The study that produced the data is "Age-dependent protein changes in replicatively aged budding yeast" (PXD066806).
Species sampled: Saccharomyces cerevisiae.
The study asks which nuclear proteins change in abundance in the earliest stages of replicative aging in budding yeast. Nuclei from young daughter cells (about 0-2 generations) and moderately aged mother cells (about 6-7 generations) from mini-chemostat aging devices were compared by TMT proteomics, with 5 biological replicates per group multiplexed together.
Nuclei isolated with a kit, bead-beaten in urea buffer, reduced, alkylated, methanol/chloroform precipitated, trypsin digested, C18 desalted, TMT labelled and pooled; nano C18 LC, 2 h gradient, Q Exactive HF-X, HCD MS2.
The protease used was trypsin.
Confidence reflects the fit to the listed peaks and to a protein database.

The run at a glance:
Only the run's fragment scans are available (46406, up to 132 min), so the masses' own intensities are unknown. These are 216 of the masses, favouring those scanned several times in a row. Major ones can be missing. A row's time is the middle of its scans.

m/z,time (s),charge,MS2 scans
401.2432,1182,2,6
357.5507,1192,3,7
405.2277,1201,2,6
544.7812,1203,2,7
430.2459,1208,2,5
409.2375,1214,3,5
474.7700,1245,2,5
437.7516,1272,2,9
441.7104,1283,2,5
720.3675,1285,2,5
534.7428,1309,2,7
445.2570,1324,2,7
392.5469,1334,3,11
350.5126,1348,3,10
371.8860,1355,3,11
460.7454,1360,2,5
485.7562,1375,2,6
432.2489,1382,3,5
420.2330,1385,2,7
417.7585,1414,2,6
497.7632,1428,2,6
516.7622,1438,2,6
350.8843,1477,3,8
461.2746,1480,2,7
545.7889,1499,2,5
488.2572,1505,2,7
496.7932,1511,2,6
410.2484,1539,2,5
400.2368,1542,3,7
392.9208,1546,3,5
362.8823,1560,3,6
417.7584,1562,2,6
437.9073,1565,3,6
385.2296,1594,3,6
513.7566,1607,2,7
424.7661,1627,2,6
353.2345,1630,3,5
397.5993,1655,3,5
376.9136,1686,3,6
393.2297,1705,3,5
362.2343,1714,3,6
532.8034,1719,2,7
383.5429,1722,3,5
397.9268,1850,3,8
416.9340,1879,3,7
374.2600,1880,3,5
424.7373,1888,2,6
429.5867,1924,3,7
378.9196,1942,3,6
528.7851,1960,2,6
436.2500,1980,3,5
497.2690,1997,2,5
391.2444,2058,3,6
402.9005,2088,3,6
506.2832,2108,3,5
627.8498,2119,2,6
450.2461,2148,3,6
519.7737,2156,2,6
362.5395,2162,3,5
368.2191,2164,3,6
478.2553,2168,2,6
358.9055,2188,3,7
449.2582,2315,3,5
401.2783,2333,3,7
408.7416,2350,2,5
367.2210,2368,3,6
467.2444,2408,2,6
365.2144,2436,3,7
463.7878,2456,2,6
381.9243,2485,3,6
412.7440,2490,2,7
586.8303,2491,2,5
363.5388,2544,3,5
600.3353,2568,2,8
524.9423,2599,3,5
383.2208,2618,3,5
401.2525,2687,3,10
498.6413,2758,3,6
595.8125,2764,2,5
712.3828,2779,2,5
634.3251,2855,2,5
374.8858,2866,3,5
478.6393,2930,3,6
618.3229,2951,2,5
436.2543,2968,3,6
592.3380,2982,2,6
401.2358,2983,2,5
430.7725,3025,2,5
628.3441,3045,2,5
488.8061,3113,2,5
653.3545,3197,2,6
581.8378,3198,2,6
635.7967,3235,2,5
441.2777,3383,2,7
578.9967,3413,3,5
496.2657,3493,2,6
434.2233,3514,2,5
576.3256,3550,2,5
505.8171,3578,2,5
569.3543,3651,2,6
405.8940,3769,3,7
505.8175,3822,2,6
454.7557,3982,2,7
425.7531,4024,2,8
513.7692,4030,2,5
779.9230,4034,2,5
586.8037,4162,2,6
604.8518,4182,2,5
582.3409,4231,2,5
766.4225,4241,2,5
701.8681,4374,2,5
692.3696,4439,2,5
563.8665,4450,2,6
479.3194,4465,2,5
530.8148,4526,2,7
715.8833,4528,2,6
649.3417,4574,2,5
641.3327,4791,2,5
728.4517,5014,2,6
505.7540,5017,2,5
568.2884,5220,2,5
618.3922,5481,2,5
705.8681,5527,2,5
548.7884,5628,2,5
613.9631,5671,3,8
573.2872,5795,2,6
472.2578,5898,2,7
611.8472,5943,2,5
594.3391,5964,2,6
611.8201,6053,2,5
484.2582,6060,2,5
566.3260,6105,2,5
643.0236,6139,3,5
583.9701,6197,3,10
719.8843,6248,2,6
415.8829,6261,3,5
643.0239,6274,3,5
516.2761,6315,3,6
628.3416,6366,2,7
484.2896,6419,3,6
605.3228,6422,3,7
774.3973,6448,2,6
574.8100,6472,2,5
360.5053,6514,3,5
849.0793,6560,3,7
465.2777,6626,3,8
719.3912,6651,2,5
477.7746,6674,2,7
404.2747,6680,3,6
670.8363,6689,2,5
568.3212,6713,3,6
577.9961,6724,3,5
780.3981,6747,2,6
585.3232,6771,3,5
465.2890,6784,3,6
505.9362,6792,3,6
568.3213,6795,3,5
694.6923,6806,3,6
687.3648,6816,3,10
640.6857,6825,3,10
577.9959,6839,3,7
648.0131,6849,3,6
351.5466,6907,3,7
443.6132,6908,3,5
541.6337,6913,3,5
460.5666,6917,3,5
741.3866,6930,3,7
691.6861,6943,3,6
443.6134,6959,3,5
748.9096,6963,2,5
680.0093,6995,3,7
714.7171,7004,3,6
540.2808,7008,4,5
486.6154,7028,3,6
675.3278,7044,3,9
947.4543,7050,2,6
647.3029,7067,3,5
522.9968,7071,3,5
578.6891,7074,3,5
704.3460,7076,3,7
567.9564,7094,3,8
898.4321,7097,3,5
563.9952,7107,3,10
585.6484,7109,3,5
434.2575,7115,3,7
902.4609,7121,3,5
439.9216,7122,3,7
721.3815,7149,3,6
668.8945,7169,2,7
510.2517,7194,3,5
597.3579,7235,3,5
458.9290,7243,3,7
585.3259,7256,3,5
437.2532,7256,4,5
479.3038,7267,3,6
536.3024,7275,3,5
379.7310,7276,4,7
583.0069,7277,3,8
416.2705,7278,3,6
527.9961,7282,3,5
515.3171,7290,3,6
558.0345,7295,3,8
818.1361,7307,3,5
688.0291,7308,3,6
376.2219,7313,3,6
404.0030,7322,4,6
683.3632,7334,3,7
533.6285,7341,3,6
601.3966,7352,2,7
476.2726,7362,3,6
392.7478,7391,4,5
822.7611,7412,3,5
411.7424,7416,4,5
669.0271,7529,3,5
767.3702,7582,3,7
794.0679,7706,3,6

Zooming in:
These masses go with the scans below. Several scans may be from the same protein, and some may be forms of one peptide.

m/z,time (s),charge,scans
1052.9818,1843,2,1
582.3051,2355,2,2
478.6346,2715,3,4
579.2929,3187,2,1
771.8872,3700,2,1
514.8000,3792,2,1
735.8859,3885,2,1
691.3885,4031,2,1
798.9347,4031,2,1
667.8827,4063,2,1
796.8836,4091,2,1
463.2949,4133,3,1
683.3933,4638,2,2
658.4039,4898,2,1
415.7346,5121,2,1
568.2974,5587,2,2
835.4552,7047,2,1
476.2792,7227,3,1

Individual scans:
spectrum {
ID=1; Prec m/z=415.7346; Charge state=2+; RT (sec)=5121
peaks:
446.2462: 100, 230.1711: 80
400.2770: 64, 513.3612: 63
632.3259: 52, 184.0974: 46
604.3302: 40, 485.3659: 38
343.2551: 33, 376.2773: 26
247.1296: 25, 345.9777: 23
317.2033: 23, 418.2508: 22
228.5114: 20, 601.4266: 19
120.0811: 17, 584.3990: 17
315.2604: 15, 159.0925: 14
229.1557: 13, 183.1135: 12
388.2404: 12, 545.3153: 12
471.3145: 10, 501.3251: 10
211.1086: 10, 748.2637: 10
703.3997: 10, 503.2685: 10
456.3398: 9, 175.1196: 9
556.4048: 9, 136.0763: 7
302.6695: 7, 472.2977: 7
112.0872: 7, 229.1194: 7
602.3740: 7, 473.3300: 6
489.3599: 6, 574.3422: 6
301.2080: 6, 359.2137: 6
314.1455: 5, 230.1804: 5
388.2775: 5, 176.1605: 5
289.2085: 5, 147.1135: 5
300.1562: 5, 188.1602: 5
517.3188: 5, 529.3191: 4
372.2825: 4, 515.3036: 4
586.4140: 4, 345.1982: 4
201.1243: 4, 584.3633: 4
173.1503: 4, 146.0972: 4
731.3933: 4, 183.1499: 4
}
Assignment: unidentified

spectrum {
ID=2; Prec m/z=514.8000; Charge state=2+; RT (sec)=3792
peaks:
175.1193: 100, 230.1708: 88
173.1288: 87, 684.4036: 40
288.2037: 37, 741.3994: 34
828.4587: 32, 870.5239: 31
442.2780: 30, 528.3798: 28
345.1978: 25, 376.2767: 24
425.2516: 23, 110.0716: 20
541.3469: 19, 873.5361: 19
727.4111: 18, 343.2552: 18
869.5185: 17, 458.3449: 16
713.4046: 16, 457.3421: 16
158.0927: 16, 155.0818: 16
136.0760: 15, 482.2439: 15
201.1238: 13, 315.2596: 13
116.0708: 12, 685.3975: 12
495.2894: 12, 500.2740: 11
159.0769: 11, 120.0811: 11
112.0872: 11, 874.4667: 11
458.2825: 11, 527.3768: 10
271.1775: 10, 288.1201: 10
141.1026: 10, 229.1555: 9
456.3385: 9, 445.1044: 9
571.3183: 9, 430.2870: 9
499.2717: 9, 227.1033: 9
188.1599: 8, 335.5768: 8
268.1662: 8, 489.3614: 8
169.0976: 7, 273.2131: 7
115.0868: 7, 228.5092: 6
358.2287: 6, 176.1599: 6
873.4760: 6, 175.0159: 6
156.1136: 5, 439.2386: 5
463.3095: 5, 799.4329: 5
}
Assignment: [TMT6plex]-DIGPEIR
Conf.: 75%
Protein: Essential nuclear protein 1 (ENP1, P38333), if the peptide is right
Assigned peaks:
imm(R-NH3) 112.0872
y1-NH3 158.0927
y1 175.1193
cleaved tag 230.1708
IGP internal 268.1662
y2-NH3 271.1775
y2 288.2037
b1 345.1978
a2 430.2870
b2 458.2825
y5 571.3183
y6 684.4036
a5 713.4046
b5 741.3994

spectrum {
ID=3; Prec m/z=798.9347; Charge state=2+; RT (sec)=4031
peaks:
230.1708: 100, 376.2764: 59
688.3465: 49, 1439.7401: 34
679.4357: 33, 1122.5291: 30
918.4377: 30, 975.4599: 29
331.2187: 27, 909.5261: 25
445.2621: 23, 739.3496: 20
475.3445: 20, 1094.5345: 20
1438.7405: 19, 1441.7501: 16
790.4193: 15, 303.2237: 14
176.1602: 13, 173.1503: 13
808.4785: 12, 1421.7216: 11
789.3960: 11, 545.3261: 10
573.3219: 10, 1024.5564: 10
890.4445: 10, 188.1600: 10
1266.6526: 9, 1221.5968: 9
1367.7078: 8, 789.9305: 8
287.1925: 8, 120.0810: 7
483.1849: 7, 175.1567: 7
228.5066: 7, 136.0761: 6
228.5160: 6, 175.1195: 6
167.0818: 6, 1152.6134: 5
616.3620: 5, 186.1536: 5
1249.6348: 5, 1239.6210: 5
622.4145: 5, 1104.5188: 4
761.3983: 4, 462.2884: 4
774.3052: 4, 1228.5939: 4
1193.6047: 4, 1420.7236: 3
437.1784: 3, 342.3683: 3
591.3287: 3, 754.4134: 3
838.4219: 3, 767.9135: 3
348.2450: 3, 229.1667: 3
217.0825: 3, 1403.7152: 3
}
Assignment: [TMT6plex]-TNQDTEGFVK[TMT6plex]
Conf.: 99%
Protein: Dihydrolipoyl dehydrogenase, mitochondrial (LPD1, P09624)
Assigned peaks:
imm(F) 120.0810
DT internal 217.0825
cleaved tag 230.1708
a1 303.2237
b1 331.2187
y1 376.2764
b2 445.2621
y2 475.3445
a3 545.3261
b3 573.3219
y3 622.4145
y4 679.4357
b4 688.3465
a5 761.3983
b5 789.3960
precursor-H2O^2 789.9305
precursor-NH3^2 790.4193
y5 808.4785
a6 890.4445
y6 909.5261
b6 918.4377
b7 975.4599
y7 1024.5564
a8 1094.5345
b8-H2O 1104.5188
b8 1122.5291
y8 1152.6134
a9 1193.6047
b9 1221.5968
y9-NH3 1249.6348
y9 1266.6526

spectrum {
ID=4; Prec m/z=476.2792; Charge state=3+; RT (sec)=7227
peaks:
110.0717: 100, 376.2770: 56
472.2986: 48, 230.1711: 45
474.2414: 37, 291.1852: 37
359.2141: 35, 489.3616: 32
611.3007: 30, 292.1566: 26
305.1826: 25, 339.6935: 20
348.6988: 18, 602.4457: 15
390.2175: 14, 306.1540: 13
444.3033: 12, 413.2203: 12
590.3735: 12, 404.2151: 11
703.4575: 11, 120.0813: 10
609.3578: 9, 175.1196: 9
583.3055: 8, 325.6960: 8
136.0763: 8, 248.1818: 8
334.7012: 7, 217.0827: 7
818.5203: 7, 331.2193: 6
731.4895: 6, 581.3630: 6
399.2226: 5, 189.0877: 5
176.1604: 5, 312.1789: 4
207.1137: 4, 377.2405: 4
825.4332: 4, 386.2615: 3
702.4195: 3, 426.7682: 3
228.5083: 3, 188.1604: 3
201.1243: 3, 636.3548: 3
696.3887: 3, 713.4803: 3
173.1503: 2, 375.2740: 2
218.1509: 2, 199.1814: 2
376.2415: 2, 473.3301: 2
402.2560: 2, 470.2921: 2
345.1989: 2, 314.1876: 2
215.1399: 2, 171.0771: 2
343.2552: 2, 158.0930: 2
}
Assignment: [TMT6plex]-EDHILDVK[TMT6plex]
Conf.: 95%
Protein: Dihydrolipoyl dehydrogenase, mitochondrial (LPD1, P09624)
Assigned peaks:
imm(H) 110.0717
cleaved tag 230.1711
b3^2 306.1540
a1 331.2193
b1 359.2141
y1 376.2770
b2 474.2414
a3 583.3055
y3 590.3735
b3 611.3007
y4 703.4575

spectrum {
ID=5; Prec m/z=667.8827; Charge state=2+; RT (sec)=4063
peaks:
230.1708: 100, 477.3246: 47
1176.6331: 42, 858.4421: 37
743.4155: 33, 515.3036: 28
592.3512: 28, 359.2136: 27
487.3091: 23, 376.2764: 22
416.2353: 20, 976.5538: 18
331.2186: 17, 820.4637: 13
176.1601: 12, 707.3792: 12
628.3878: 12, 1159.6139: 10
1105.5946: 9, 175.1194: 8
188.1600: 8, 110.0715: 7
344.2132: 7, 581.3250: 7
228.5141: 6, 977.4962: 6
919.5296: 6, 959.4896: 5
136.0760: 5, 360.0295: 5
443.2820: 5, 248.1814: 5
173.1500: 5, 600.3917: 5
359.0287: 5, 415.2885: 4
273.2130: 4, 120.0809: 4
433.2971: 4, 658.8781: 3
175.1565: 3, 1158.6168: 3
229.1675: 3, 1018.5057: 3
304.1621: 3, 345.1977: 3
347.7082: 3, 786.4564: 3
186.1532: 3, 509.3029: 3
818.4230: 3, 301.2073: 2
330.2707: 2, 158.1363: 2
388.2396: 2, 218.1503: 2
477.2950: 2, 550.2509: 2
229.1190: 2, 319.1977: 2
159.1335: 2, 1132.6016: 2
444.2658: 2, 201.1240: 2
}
Assignment: [TMT6plex]-EGVLDDTK[TMT6plex]
Conf.: 99%
Protein: Polyol phosphate phosphatase PYP1 (PYP1, P53981)
Assigned peaks:
LD-CO internal 201.1240
LD internal 229.1190
cleaved tag 230.1708
a1 331.2186
b1 359.2136
y1 376.2764
a2 388.2396
b2 416.2353
y2 477.3246
a3 487.3091
b3 515.3036
y3 592.3512
a4 600.3917
b4 628.3878
precursor-H2O^2 658.8781
y4 707.3792
b5 743.4155
y5 820.4637
b6 858.4421
y6 919.5296
b7 959.4896
y7 976.5538

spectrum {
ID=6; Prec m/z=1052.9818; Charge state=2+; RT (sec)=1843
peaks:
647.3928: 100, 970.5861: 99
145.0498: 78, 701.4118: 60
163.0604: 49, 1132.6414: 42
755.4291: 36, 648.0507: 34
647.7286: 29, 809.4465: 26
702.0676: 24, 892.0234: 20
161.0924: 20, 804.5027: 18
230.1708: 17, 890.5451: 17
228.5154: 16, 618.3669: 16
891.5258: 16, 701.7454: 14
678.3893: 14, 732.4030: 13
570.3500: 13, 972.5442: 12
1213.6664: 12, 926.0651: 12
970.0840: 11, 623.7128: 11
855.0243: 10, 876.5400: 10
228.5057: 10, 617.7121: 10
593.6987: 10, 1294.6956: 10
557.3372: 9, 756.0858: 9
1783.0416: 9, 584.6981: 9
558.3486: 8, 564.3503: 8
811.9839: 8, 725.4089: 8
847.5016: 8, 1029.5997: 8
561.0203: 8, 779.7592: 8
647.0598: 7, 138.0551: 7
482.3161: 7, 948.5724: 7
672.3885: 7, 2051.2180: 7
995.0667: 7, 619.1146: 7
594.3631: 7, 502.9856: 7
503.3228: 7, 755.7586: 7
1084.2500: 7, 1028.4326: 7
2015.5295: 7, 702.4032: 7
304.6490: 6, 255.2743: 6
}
Assignment: unidentified

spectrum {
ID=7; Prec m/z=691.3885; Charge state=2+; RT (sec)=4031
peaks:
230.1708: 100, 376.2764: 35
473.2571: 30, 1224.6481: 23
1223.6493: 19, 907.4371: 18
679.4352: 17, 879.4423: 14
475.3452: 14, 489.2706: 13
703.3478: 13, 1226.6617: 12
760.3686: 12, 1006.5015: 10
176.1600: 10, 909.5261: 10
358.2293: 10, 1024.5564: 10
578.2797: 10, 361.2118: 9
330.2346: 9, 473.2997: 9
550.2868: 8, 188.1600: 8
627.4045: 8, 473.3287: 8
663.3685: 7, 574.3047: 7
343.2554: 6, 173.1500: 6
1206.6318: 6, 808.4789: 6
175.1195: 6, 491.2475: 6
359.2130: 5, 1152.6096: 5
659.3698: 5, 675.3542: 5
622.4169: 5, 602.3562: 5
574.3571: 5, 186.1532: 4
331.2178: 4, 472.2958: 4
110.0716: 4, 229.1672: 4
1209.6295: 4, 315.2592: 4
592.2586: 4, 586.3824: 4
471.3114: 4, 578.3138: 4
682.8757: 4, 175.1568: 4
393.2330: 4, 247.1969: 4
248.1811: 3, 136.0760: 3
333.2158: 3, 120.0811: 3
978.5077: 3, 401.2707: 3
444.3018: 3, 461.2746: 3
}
Against scan 3, this peptide measures about 215.09 Da lighter. The peaks in common include scan 3's y1, y2, y3, y4, y5, y6 and y7. Moved by the same mass: scan 3's b3 to 358.2293 (b1 here), b4 to 473.2571 (b2 here), b5 to 574.3047 (b3 here), b6 to 703.3478 (b4 here), b7 to 760.3686 (b5 here).
Assignment: [TMT6plex]-QDTEGFVK[TMT6plex]
Conf.: 99%
Protein: Dihydrolipoyl dehydrogenase, mitochondrial (LPD1, P09624)
Assigned peaks:
imm(F) 120.0811
cleaved tag 230.1708
a1 330.2346
b1 358.2293
y1 376.2764
b2 473.2571
y2 475.3452
b3 574.3047
y3 622.4169
a4 675.3542
y4 679.4352
precursor-NH3^2 682.8757
b4 703.3478
b5 760.3686
y5 808.4789
a6 879.4423
b6 907.4371
y6 909.5261
a7 978.5077
b7 1006.5015
y7 1024.5564

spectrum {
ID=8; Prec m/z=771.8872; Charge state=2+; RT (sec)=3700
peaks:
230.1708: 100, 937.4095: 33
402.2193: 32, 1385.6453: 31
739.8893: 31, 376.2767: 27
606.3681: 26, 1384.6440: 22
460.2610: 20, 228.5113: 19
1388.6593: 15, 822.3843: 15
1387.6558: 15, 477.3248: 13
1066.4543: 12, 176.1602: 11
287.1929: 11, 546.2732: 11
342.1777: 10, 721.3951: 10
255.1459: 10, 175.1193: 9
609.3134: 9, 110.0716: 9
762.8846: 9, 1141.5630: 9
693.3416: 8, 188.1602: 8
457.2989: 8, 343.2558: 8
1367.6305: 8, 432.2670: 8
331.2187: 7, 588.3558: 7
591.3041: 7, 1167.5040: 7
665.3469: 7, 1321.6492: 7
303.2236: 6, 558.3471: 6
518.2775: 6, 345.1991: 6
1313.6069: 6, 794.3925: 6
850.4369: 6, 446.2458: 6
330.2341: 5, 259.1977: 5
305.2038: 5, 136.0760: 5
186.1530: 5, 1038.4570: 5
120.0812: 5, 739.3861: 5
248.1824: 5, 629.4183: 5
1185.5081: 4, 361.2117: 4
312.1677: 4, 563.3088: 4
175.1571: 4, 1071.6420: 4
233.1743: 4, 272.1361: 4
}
Assignment: [TMT6plex]-GN[Deamidated]GSFEDETK[TMT6plex]
Conf.: 99%
Protein: Dihydrolipoyl dehydrogenase, mitochondrial (LPD1, P09624)
Assigned peaks:
imm(F) 120.0812
cleaved tag 230.1708
a1 259.1977
b1 287.1929
y1 376.2767
b2 402.2193
y2 477.3248
a4 518.2775
b4 546.2732
y3-H2O 588.3558
y3 606.3681
a5 665.3469
b5 693.3416
y4 721.3951
precursor-H2O^2 762.8846
a6 794.3925
b6 822.3843
y5 850.4369
b7 937.4095
a8 1038.4570
b8 1066.4543
y8 1141.5630
b9 1167.5040

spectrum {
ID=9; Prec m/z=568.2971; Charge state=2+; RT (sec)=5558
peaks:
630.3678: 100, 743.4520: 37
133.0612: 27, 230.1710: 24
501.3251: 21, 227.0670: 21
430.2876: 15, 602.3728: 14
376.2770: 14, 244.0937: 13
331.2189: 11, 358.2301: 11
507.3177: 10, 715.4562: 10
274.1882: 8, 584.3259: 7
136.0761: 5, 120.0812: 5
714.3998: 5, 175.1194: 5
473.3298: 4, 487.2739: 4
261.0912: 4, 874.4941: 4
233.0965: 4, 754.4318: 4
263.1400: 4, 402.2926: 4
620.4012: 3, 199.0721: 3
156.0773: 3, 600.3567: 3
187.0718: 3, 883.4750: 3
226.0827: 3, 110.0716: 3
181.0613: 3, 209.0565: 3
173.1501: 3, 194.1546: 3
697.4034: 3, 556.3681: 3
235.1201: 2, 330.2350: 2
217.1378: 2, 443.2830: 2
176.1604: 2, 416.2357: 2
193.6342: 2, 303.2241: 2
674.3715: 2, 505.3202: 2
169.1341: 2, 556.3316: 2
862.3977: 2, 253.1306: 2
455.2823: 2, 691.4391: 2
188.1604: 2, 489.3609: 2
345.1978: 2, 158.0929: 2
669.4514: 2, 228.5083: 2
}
Assignment: [TMT6plex]-TVAELMEN
Conf.: 99%
Protein: Polyol phosphate phosphatase PYP1 (PYP1, P53981)
Assigned peaks:
y1 133.0612
cleaved tag 230.1710
ME-CO internal 233.0965
y2-H2O 244.0937
ME internal 261.0912
a1 303.2241
b1 331.2189
a2 402.2926
b2 430.2876
a3 473.3298
b3 501.3251
a4 602.3728
b4 630.3678
a5 715.4562
b5 743.4520
b6 874.4941

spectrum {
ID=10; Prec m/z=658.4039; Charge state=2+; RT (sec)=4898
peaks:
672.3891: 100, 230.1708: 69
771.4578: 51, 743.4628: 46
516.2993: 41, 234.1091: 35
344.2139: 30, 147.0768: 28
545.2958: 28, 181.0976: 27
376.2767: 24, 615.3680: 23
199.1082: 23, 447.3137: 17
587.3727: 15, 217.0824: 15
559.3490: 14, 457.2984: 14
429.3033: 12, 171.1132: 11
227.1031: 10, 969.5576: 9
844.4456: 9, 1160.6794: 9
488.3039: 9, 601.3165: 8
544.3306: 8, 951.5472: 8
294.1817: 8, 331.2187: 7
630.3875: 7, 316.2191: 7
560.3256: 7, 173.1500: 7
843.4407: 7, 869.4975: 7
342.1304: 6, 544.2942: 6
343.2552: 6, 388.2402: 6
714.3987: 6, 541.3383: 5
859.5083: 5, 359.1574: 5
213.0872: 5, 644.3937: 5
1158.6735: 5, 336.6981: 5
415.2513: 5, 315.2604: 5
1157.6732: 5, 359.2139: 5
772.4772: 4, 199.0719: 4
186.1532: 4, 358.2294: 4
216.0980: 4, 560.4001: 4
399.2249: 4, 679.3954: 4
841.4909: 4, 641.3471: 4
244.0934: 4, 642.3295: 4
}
Assignment: [TMT6plex]-NLSDPLAK[TMT6plex]
Conf.: 80%
Protein: Uncharacterized membrane protein YGR026W (YGR026W, P53217), if the peptide is right
Assigned peaks:
cleaved tag 230.1708
a1 316.2191
b1 344.2139
y1 376.2767
a2 429.3033
y2 447.3137
b2 457.2984
b3 544.3306
y3 560.4001
b4-H2O 641.3471
b4-NH3 642.3295
y5 772.4772
y6 859.5083
b6 869.4975

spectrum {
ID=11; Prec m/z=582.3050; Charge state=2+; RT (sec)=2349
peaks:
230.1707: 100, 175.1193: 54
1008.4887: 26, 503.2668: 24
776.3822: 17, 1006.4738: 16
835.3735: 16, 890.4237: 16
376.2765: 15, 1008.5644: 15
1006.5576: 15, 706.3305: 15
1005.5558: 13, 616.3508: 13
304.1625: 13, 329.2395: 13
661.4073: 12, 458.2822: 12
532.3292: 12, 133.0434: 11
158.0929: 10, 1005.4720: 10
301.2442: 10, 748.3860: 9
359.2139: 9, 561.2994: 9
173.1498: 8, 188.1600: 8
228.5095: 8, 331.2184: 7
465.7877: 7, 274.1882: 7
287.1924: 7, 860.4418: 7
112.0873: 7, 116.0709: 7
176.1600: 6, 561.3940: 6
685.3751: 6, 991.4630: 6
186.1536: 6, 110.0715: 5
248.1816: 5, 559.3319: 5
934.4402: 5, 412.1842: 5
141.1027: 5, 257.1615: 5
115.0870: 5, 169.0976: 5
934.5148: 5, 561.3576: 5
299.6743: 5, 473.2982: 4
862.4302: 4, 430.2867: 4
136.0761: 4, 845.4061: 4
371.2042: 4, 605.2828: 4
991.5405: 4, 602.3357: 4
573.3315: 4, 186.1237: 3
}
Assignment: [TMT6plex]-VETGC[Carbamidomethyl]NVR
Conf.: 99%
Protein: Essential nuclear protein 1 (ENP1, P38333)
Assigned peaks:
imm(R-NH3) 112.0873
imm(C(cam)) 133.0434
y1-NH3 158.0929
y1 175.1193
cleaved tag 230.1707
y2-NH3 257.1615
y2 274.1882
a1 301.2442
b1 329.2395
y3-NH3 371.2042
a2 430.2867
b2 458.2822
b3 559.3319
y5 605.2828
b4 616.3508
y6 706.3305
a5 748.3860
b5 776.3822
y7 835.3735
a6 862.4302
b6 890.4237

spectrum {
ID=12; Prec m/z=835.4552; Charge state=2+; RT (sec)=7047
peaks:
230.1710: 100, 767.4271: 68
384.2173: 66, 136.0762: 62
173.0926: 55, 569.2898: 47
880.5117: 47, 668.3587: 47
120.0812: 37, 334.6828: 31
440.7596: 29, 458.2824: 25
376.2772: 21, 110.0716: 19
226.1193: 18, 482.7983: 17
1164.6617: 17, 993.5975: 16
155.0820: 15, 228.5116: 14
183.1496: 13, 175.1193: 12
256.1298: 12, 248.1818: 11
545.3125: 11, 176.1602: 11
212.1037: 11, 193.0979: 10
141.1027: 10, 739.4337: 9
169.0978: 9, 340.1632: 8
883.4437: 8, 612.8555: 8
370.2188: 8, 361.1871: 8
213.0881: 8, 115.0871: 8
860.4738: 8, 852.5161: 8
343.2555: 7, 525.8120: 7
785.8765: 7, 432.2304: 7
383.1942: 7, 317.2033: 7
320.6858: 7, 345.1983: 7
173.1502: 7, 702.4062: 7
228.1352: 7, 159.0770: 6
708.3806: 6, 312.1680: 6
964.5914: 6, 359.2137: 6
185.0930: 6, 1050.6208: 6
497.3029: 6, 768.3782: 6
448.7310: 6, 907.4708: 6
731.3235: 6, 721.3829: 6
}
Assignment: [TMT6plex]-SHDVVIIGGGPAGYV
Conf.: 99%
Protein: Dihydrolipoyl dehydrogenase, mitochondrial (LPD1, P09624)
Assigned peaks:
imm(H) 110.0716
imm(Y) 136.0762
GGP internal 212.1037
GPA internal 226.1193
IGG internal 228.1352
cleaved tag 230.1710
b1 317.2033
b7^2 497.3029
b8^2 525.8120
b9-H2O^2 545.3125
b3 569.2898
b4 668.3587
a5 739.4337
b5 767.4271
a6 852.5161
b6 880.5117
b7 993.5975
b8 1050.6208
b10 1164.6617

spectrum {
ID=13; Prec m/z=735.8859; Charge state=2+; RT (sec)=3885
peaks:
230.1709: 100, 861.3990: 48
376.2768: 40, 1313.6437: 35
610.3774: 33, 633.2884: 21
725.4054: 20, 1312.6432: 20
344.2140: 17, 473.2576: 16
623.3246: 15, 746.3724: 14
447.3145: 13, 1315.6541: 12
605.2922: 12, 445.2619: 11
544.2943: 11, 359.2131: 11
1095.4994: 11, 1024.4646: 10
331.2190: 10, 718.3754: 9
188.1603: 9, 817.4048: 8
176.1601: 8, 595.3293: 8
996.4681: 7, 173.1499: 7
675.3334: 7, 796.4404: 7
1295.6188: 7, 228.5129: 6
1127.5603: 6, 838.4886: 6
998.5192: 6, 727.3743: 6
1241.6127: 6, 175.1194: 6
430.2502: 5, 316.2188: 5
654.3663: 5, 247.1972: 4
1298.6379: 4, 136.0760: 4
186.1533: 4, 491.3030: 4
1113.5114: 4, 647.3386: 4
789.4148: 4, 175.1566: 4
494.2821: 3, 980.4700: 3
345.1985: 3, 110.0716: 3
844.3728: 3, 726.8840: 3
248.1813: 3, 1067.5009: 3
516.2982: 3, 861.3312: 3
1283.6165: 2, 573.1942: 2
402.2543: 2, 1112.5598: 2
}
Assignment: [TMT6plex]-EANMAAYDK[TMT6plex]
Conf.: 99%
Protein: Dihydrolipoyl dehydrogenase, mitochondrial (LPD1, P09624)
Assigned peaks:
imm(Y) 136.0760
cleaved tag 230.1709
a1 331.2190
b1 359.2131
y1 376.2768
a2 402.2543
b2 430.2502
y2 491.3030
a3 516.2982
b3 544.2943
a4 647.3386
y3 654.3663
b4 675.3334
a5 718.3754
y4 725.4054
precursor-H2O^2 726.8840
precursor-NH3^2 727.3743
b5 746.3724
a6 789.4148
y5 796.4404
b6 817.4048
b7 980.4700
a8 1067.5009
b8 1095.4994
y8 1112.5598

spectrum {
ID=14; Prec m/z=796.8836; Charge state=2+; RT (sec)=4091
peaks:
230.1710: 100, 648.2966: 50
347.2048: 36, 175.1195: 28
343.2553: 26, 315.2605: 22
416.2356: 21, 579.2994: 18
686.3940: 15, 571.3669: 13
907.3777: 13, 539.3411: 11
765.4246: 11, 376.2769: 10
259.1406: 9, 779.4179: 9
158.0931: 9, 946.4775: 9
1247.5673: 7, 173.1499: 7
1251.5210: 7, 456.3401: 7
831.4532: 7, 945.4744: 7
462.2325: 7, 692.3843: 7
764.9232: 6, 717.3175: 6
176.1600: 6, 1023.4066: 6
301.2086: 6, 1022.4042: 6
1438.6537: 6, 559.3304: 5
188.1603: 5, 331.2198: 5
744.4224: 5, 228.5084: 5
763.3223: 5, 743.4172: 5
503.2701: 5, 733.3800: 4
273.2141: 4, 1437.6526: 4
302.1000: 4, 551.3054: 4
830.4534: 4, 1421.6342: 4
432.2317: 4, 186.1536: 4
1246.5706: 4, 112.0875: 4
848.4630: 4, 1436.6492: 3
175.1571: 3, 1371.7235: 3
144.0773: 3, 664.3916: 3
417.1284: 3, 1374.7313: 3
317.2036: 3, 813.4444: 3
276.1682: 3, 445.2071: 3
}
Assignment: [TMT6plex]-ILDDGSN[Deamidated]GEDATR
Conf.: 99%
Protein: Essential nuclear protein 1 (ENP1, P38333)
Assigned peaks:
imm(R-NH3) 112.0875
y1-NH3 158.0931
y1 175.1195
cleaved tag 230.1710
y2-NH3 259.1406
y2 276.1682
N[Deamidated]GE internal 302.1000
a1 315.2605
b1 343.2553
y3 347.2048
N[Deamidated]GED internal 417.1284
y4-NH3 445.2071
b2 456.3401
y4 462.2325
b3 571.3669
y6 648.2966
b4 686.3940
b5 743.4172
y7 763.3223
b6 830.4534
y9 907.3777
b7 945.4744
y10 1022.4042
y10 isotope 1023.4066
b10 1246.5706

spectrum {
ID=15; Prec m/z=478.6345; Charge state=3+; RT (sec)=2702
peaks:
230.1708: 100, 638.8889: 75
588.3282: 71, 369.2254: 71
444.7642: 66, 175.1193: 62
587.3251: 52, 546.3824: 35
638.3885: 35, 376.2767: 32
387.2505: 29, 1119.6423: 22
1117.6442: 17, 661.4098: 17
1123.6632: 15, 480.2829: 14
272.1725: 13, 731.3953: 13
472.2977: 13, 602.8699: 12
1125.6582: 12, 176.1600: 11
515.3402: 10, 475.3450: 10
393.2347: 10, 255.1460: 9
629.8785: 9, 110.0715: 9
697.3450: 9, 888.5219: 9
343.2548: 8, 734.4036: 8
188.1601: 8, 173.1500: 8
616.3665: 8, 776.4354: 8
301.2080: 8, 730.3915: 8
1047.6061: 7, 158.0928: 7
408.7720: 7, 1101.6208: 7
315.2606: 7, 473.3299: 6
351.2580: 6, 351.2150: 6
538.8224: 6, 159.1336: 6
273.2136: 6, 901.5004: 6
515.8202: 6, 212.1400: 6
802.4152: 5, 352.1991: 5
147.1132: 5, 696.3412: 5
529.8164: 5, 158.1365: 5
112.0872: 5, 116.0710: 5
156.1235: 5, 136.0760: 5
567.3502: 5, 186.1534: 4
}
Assignment: [TMT6plex]-AK[TMT6plex]DDAVK[TMT6plex]
Conf.: 99%
Protein: Dihydrolipoyl dehydrogenase, mitochondrial (LPD1, P09624)
Assigned peaks:
cleaved tag 230.1708
a1 273.2136
b1 301.2080
y1 376.2767
b3^2 387.2505
b4^2 444.7642
y2 475.3450
b5^2 480.2829
b6^2 529.8164
y3 546.3824
y6^2 567.3502
y4 661.4098
y5 776.4354
b4 888.5219

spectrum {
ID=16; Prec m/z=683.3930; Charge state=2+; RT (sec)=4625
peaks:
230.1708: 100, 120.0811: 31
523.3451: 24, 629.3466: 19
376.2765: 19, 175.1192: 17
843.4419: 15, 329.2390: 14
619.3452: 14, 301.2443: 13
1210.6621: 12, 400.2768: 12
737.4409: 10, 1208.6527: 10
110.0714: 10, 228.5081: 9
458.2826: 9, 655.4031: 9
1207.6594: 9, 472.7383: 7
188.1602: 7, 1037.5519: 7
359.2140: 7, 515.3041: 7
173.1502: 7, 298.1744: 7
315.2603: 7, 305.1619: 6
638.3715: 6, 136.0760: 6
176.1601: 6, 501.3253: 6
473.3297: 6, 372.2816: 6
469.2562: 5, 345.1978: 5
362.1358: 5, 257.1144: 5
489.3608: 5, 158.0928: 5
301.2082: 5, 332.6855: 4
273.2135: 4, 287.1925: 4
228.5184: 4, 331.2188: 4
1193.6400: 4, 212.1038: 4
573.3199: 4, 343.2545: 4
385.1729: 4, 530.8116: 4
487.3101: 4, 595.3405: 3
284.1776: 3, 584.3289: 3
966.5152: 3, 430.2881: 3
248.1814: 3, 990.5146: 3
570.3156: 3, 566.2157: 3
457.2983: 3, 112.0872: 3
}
Assignment: [TMT6plex]-VANDVDFK[TMT6plex]
Conf.: 99%
Protein: Cell morphogenesis protein PAG1 (TAO3, P40468)
Assigned peaks:
imm(F) 120.0811
cleaved tag 230.1708
a1 301.2443
b1 329.2390
a2 372.2816
y1 376.2765
b2 400.2768
y2 523.3451
b4 629.3466
y3 638.3715
y4 737.4409
b6 843.4419
y6 966.5152
b7 990.5146
y7 1037.5519

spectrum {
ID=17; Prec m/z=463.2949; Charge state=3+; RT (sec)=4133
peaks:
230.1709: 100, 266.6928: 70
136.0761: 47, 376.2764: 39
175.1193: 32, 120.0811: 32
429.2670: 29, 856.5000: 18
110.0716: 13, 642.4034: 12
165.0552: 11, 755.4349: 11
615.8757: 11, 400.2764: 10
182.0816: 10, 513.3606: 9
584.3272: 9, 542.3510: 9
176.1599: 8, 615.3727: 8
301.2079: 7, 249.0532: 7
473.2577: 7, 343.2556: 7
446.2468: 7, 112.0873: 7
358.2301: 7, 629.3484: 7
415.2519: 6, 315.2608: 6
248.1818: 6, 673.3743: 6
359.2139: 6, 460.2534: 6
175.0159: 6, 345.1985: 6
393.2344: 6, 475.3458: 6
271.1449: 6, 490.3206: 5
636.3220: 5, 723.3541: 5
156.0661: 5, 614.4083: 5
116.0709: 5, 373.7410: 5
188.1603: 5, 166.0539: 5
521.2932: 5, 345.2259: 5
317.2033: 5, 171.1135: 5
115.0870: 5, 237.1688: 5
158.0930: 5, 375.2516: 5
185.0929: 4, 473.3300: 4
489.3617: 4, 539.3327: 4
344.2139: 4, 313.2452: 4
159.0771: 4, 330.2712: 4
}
Assignment: [TMT6plex]-IGLEVDK[TMT6plex]R
Conf.: 98%
Protein: Dihydrolipoyl dehydrogenase, mitochondrial (LPD1, P09624)
Assigned peaks:
imm(R-NH3) 112.0873
y1-NH3 158.0930
y1 175.1193
cleaved tag 230.1709
y2^2 266.6928
a1 315.2608
b1 343.2556
y4^2 373.7410
b2 400.2764
b3 513.3606
a4 614.4083
b4 642.4034
b6 856.5000

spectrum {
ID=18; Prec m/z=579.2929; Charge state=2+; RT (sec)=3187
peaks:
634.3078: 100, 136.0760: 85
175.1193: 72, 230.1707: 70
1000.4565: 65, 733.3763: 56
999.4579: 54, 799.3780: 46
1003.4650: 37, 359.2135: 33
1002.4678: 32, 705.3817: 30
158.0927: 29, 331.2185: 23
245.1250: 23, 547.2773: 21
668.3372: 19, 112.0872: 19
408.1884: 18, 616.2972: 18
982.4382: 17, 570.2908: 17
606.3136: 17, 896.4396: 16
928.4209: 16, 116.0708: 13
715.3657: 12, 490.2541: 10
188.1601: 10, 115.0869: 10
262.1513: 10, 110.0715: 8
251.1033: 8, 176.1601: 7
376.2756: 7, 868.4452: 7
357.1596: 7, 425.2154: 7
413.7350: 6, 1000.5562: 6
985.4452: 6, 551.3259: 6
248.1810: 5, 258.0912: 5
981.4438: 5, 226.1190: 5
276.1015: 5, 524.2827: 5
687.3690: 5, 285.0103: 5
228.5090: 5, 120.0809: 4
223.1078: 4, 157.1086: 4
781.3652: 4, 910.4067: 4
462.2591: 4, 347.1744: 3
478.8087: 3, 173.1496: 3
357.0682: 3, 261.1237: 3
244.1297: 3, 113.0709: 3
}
Assignment: [TMT6plex]-EMGSVYSR
Conf.: 99%
Protein: Dihydrolipoyl dehydrogenase, mitochondrial (LPD1, P09624)
Assigned peaks:
imm(R-NH3) 112.0872
imm(Y) 136.0760
y1-H2O 157.1086
y1-NH3 158.0927
y1 175.1193
YS-CO internal 223.1078
GSV-H2O internal 226.1190
cleaved tag 230.1707
GSV internal 244.1297
y2-NH3 245.1250
YS internal 251.1033
MGS-H2O internal 258.0912
y2 262.1513
MGS internal 276.1015
a1 331.2185
b1 359.2135
y3-NH3 408.1884
y3 425.2154
a2 462.2591
b2 490.2541
y4 524.2827
b3 547.2773
precursor-H2O^2 570.2908
a4 606.3136
b4-H2O 616.2972
b4 634.3078
y6 668.3372
a5 705.3817
b5-H2O 715.3657
b5 733.3763
y7-H2O 781.3652
y7 799.3780
a6 868.4452
b6 896.4396

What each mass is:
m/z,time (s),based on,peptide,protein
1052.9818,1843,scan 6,unassigned,-
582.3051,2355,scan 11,[TMT6plex]-VETGC[Carbamidomethyl]NVR,ENP1
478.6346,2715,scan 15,[TMT6plex]-AK[TMT6plex]DDAVK[TMT6plex],LPD1
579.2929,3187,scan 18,[TMT6plex]-EMGSVYSR,LPD1
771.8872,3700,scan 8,[TMT6plex]-GN[Deamidated]GSFEDETK[TMT6plex],LPD1
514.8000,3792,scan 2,[TMT6plex]-DIGPEIR (uncertain),"ENP1, if the peptide is right"
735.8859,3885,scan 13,[TMT6plex]-EANMAAYDK[TMT6plex],LPD1
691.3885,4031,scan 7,[TMT6plex]-QDTEGFVK[TMT6plex],LPD1
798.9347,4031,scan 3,[TMT6plex]-TNQDTEGFVK[TMT6plex],LPD1
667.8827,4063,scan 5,[TMT6plex]-EGVLDDTK[TMT6plex],PYP1
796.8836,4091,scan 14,[TMT6plex]-ILDDGSN[Deamidated]GEDATR,ENP1
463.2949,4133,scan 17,[TMT6plex]-IGLEVDK[TMT6plex]R,LPD1
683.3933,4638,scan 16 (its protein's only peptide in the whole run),[TMT6plex]-VANDVDFK[TMT6plex],TAO3 (rests on one peptide)
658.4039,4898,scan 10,[TMT6plex]-NLSDPLAK[TMT6plex] (uncertain),"YGR026W, if the peptide is right"
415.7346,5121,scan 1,unassigned,-
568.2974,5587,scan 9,[TMT6plex]-TVAELMEN,PYP1
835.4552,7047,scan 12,[TMT6plex]-SHDVVIIGGGPAGYV,LPD1
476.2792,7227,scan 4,[TMT6plex]-EDHILDVK[TMT6plex],LPD1

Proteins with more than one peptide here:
- Scans 3, 4, 7, 8, 12, 13, 15, 17 and 18: 9 peptides of Dihydrolipoyl dehydrogenase, mitochondrial (LPD1, P09624). These scans cover residues 26-40, 111-117, 137-146, 161-168, 218-225, 318-325, 422-431 and 487-495 of its 499 residues.
- Scans 5 and 9: 2 peptides of Polyol phosphate phosphatase PYP1 (PYP1, P53981). These scans cover residues 39-46 and 234-241 of its 241 residues.
- Scans 11 and 14: 2 peptides of Essential nuclear protein 1 (ENP1, P38333). These scans cover residues 326-333 and 399-411 of its 483 residues. Scan 2 may belong here too.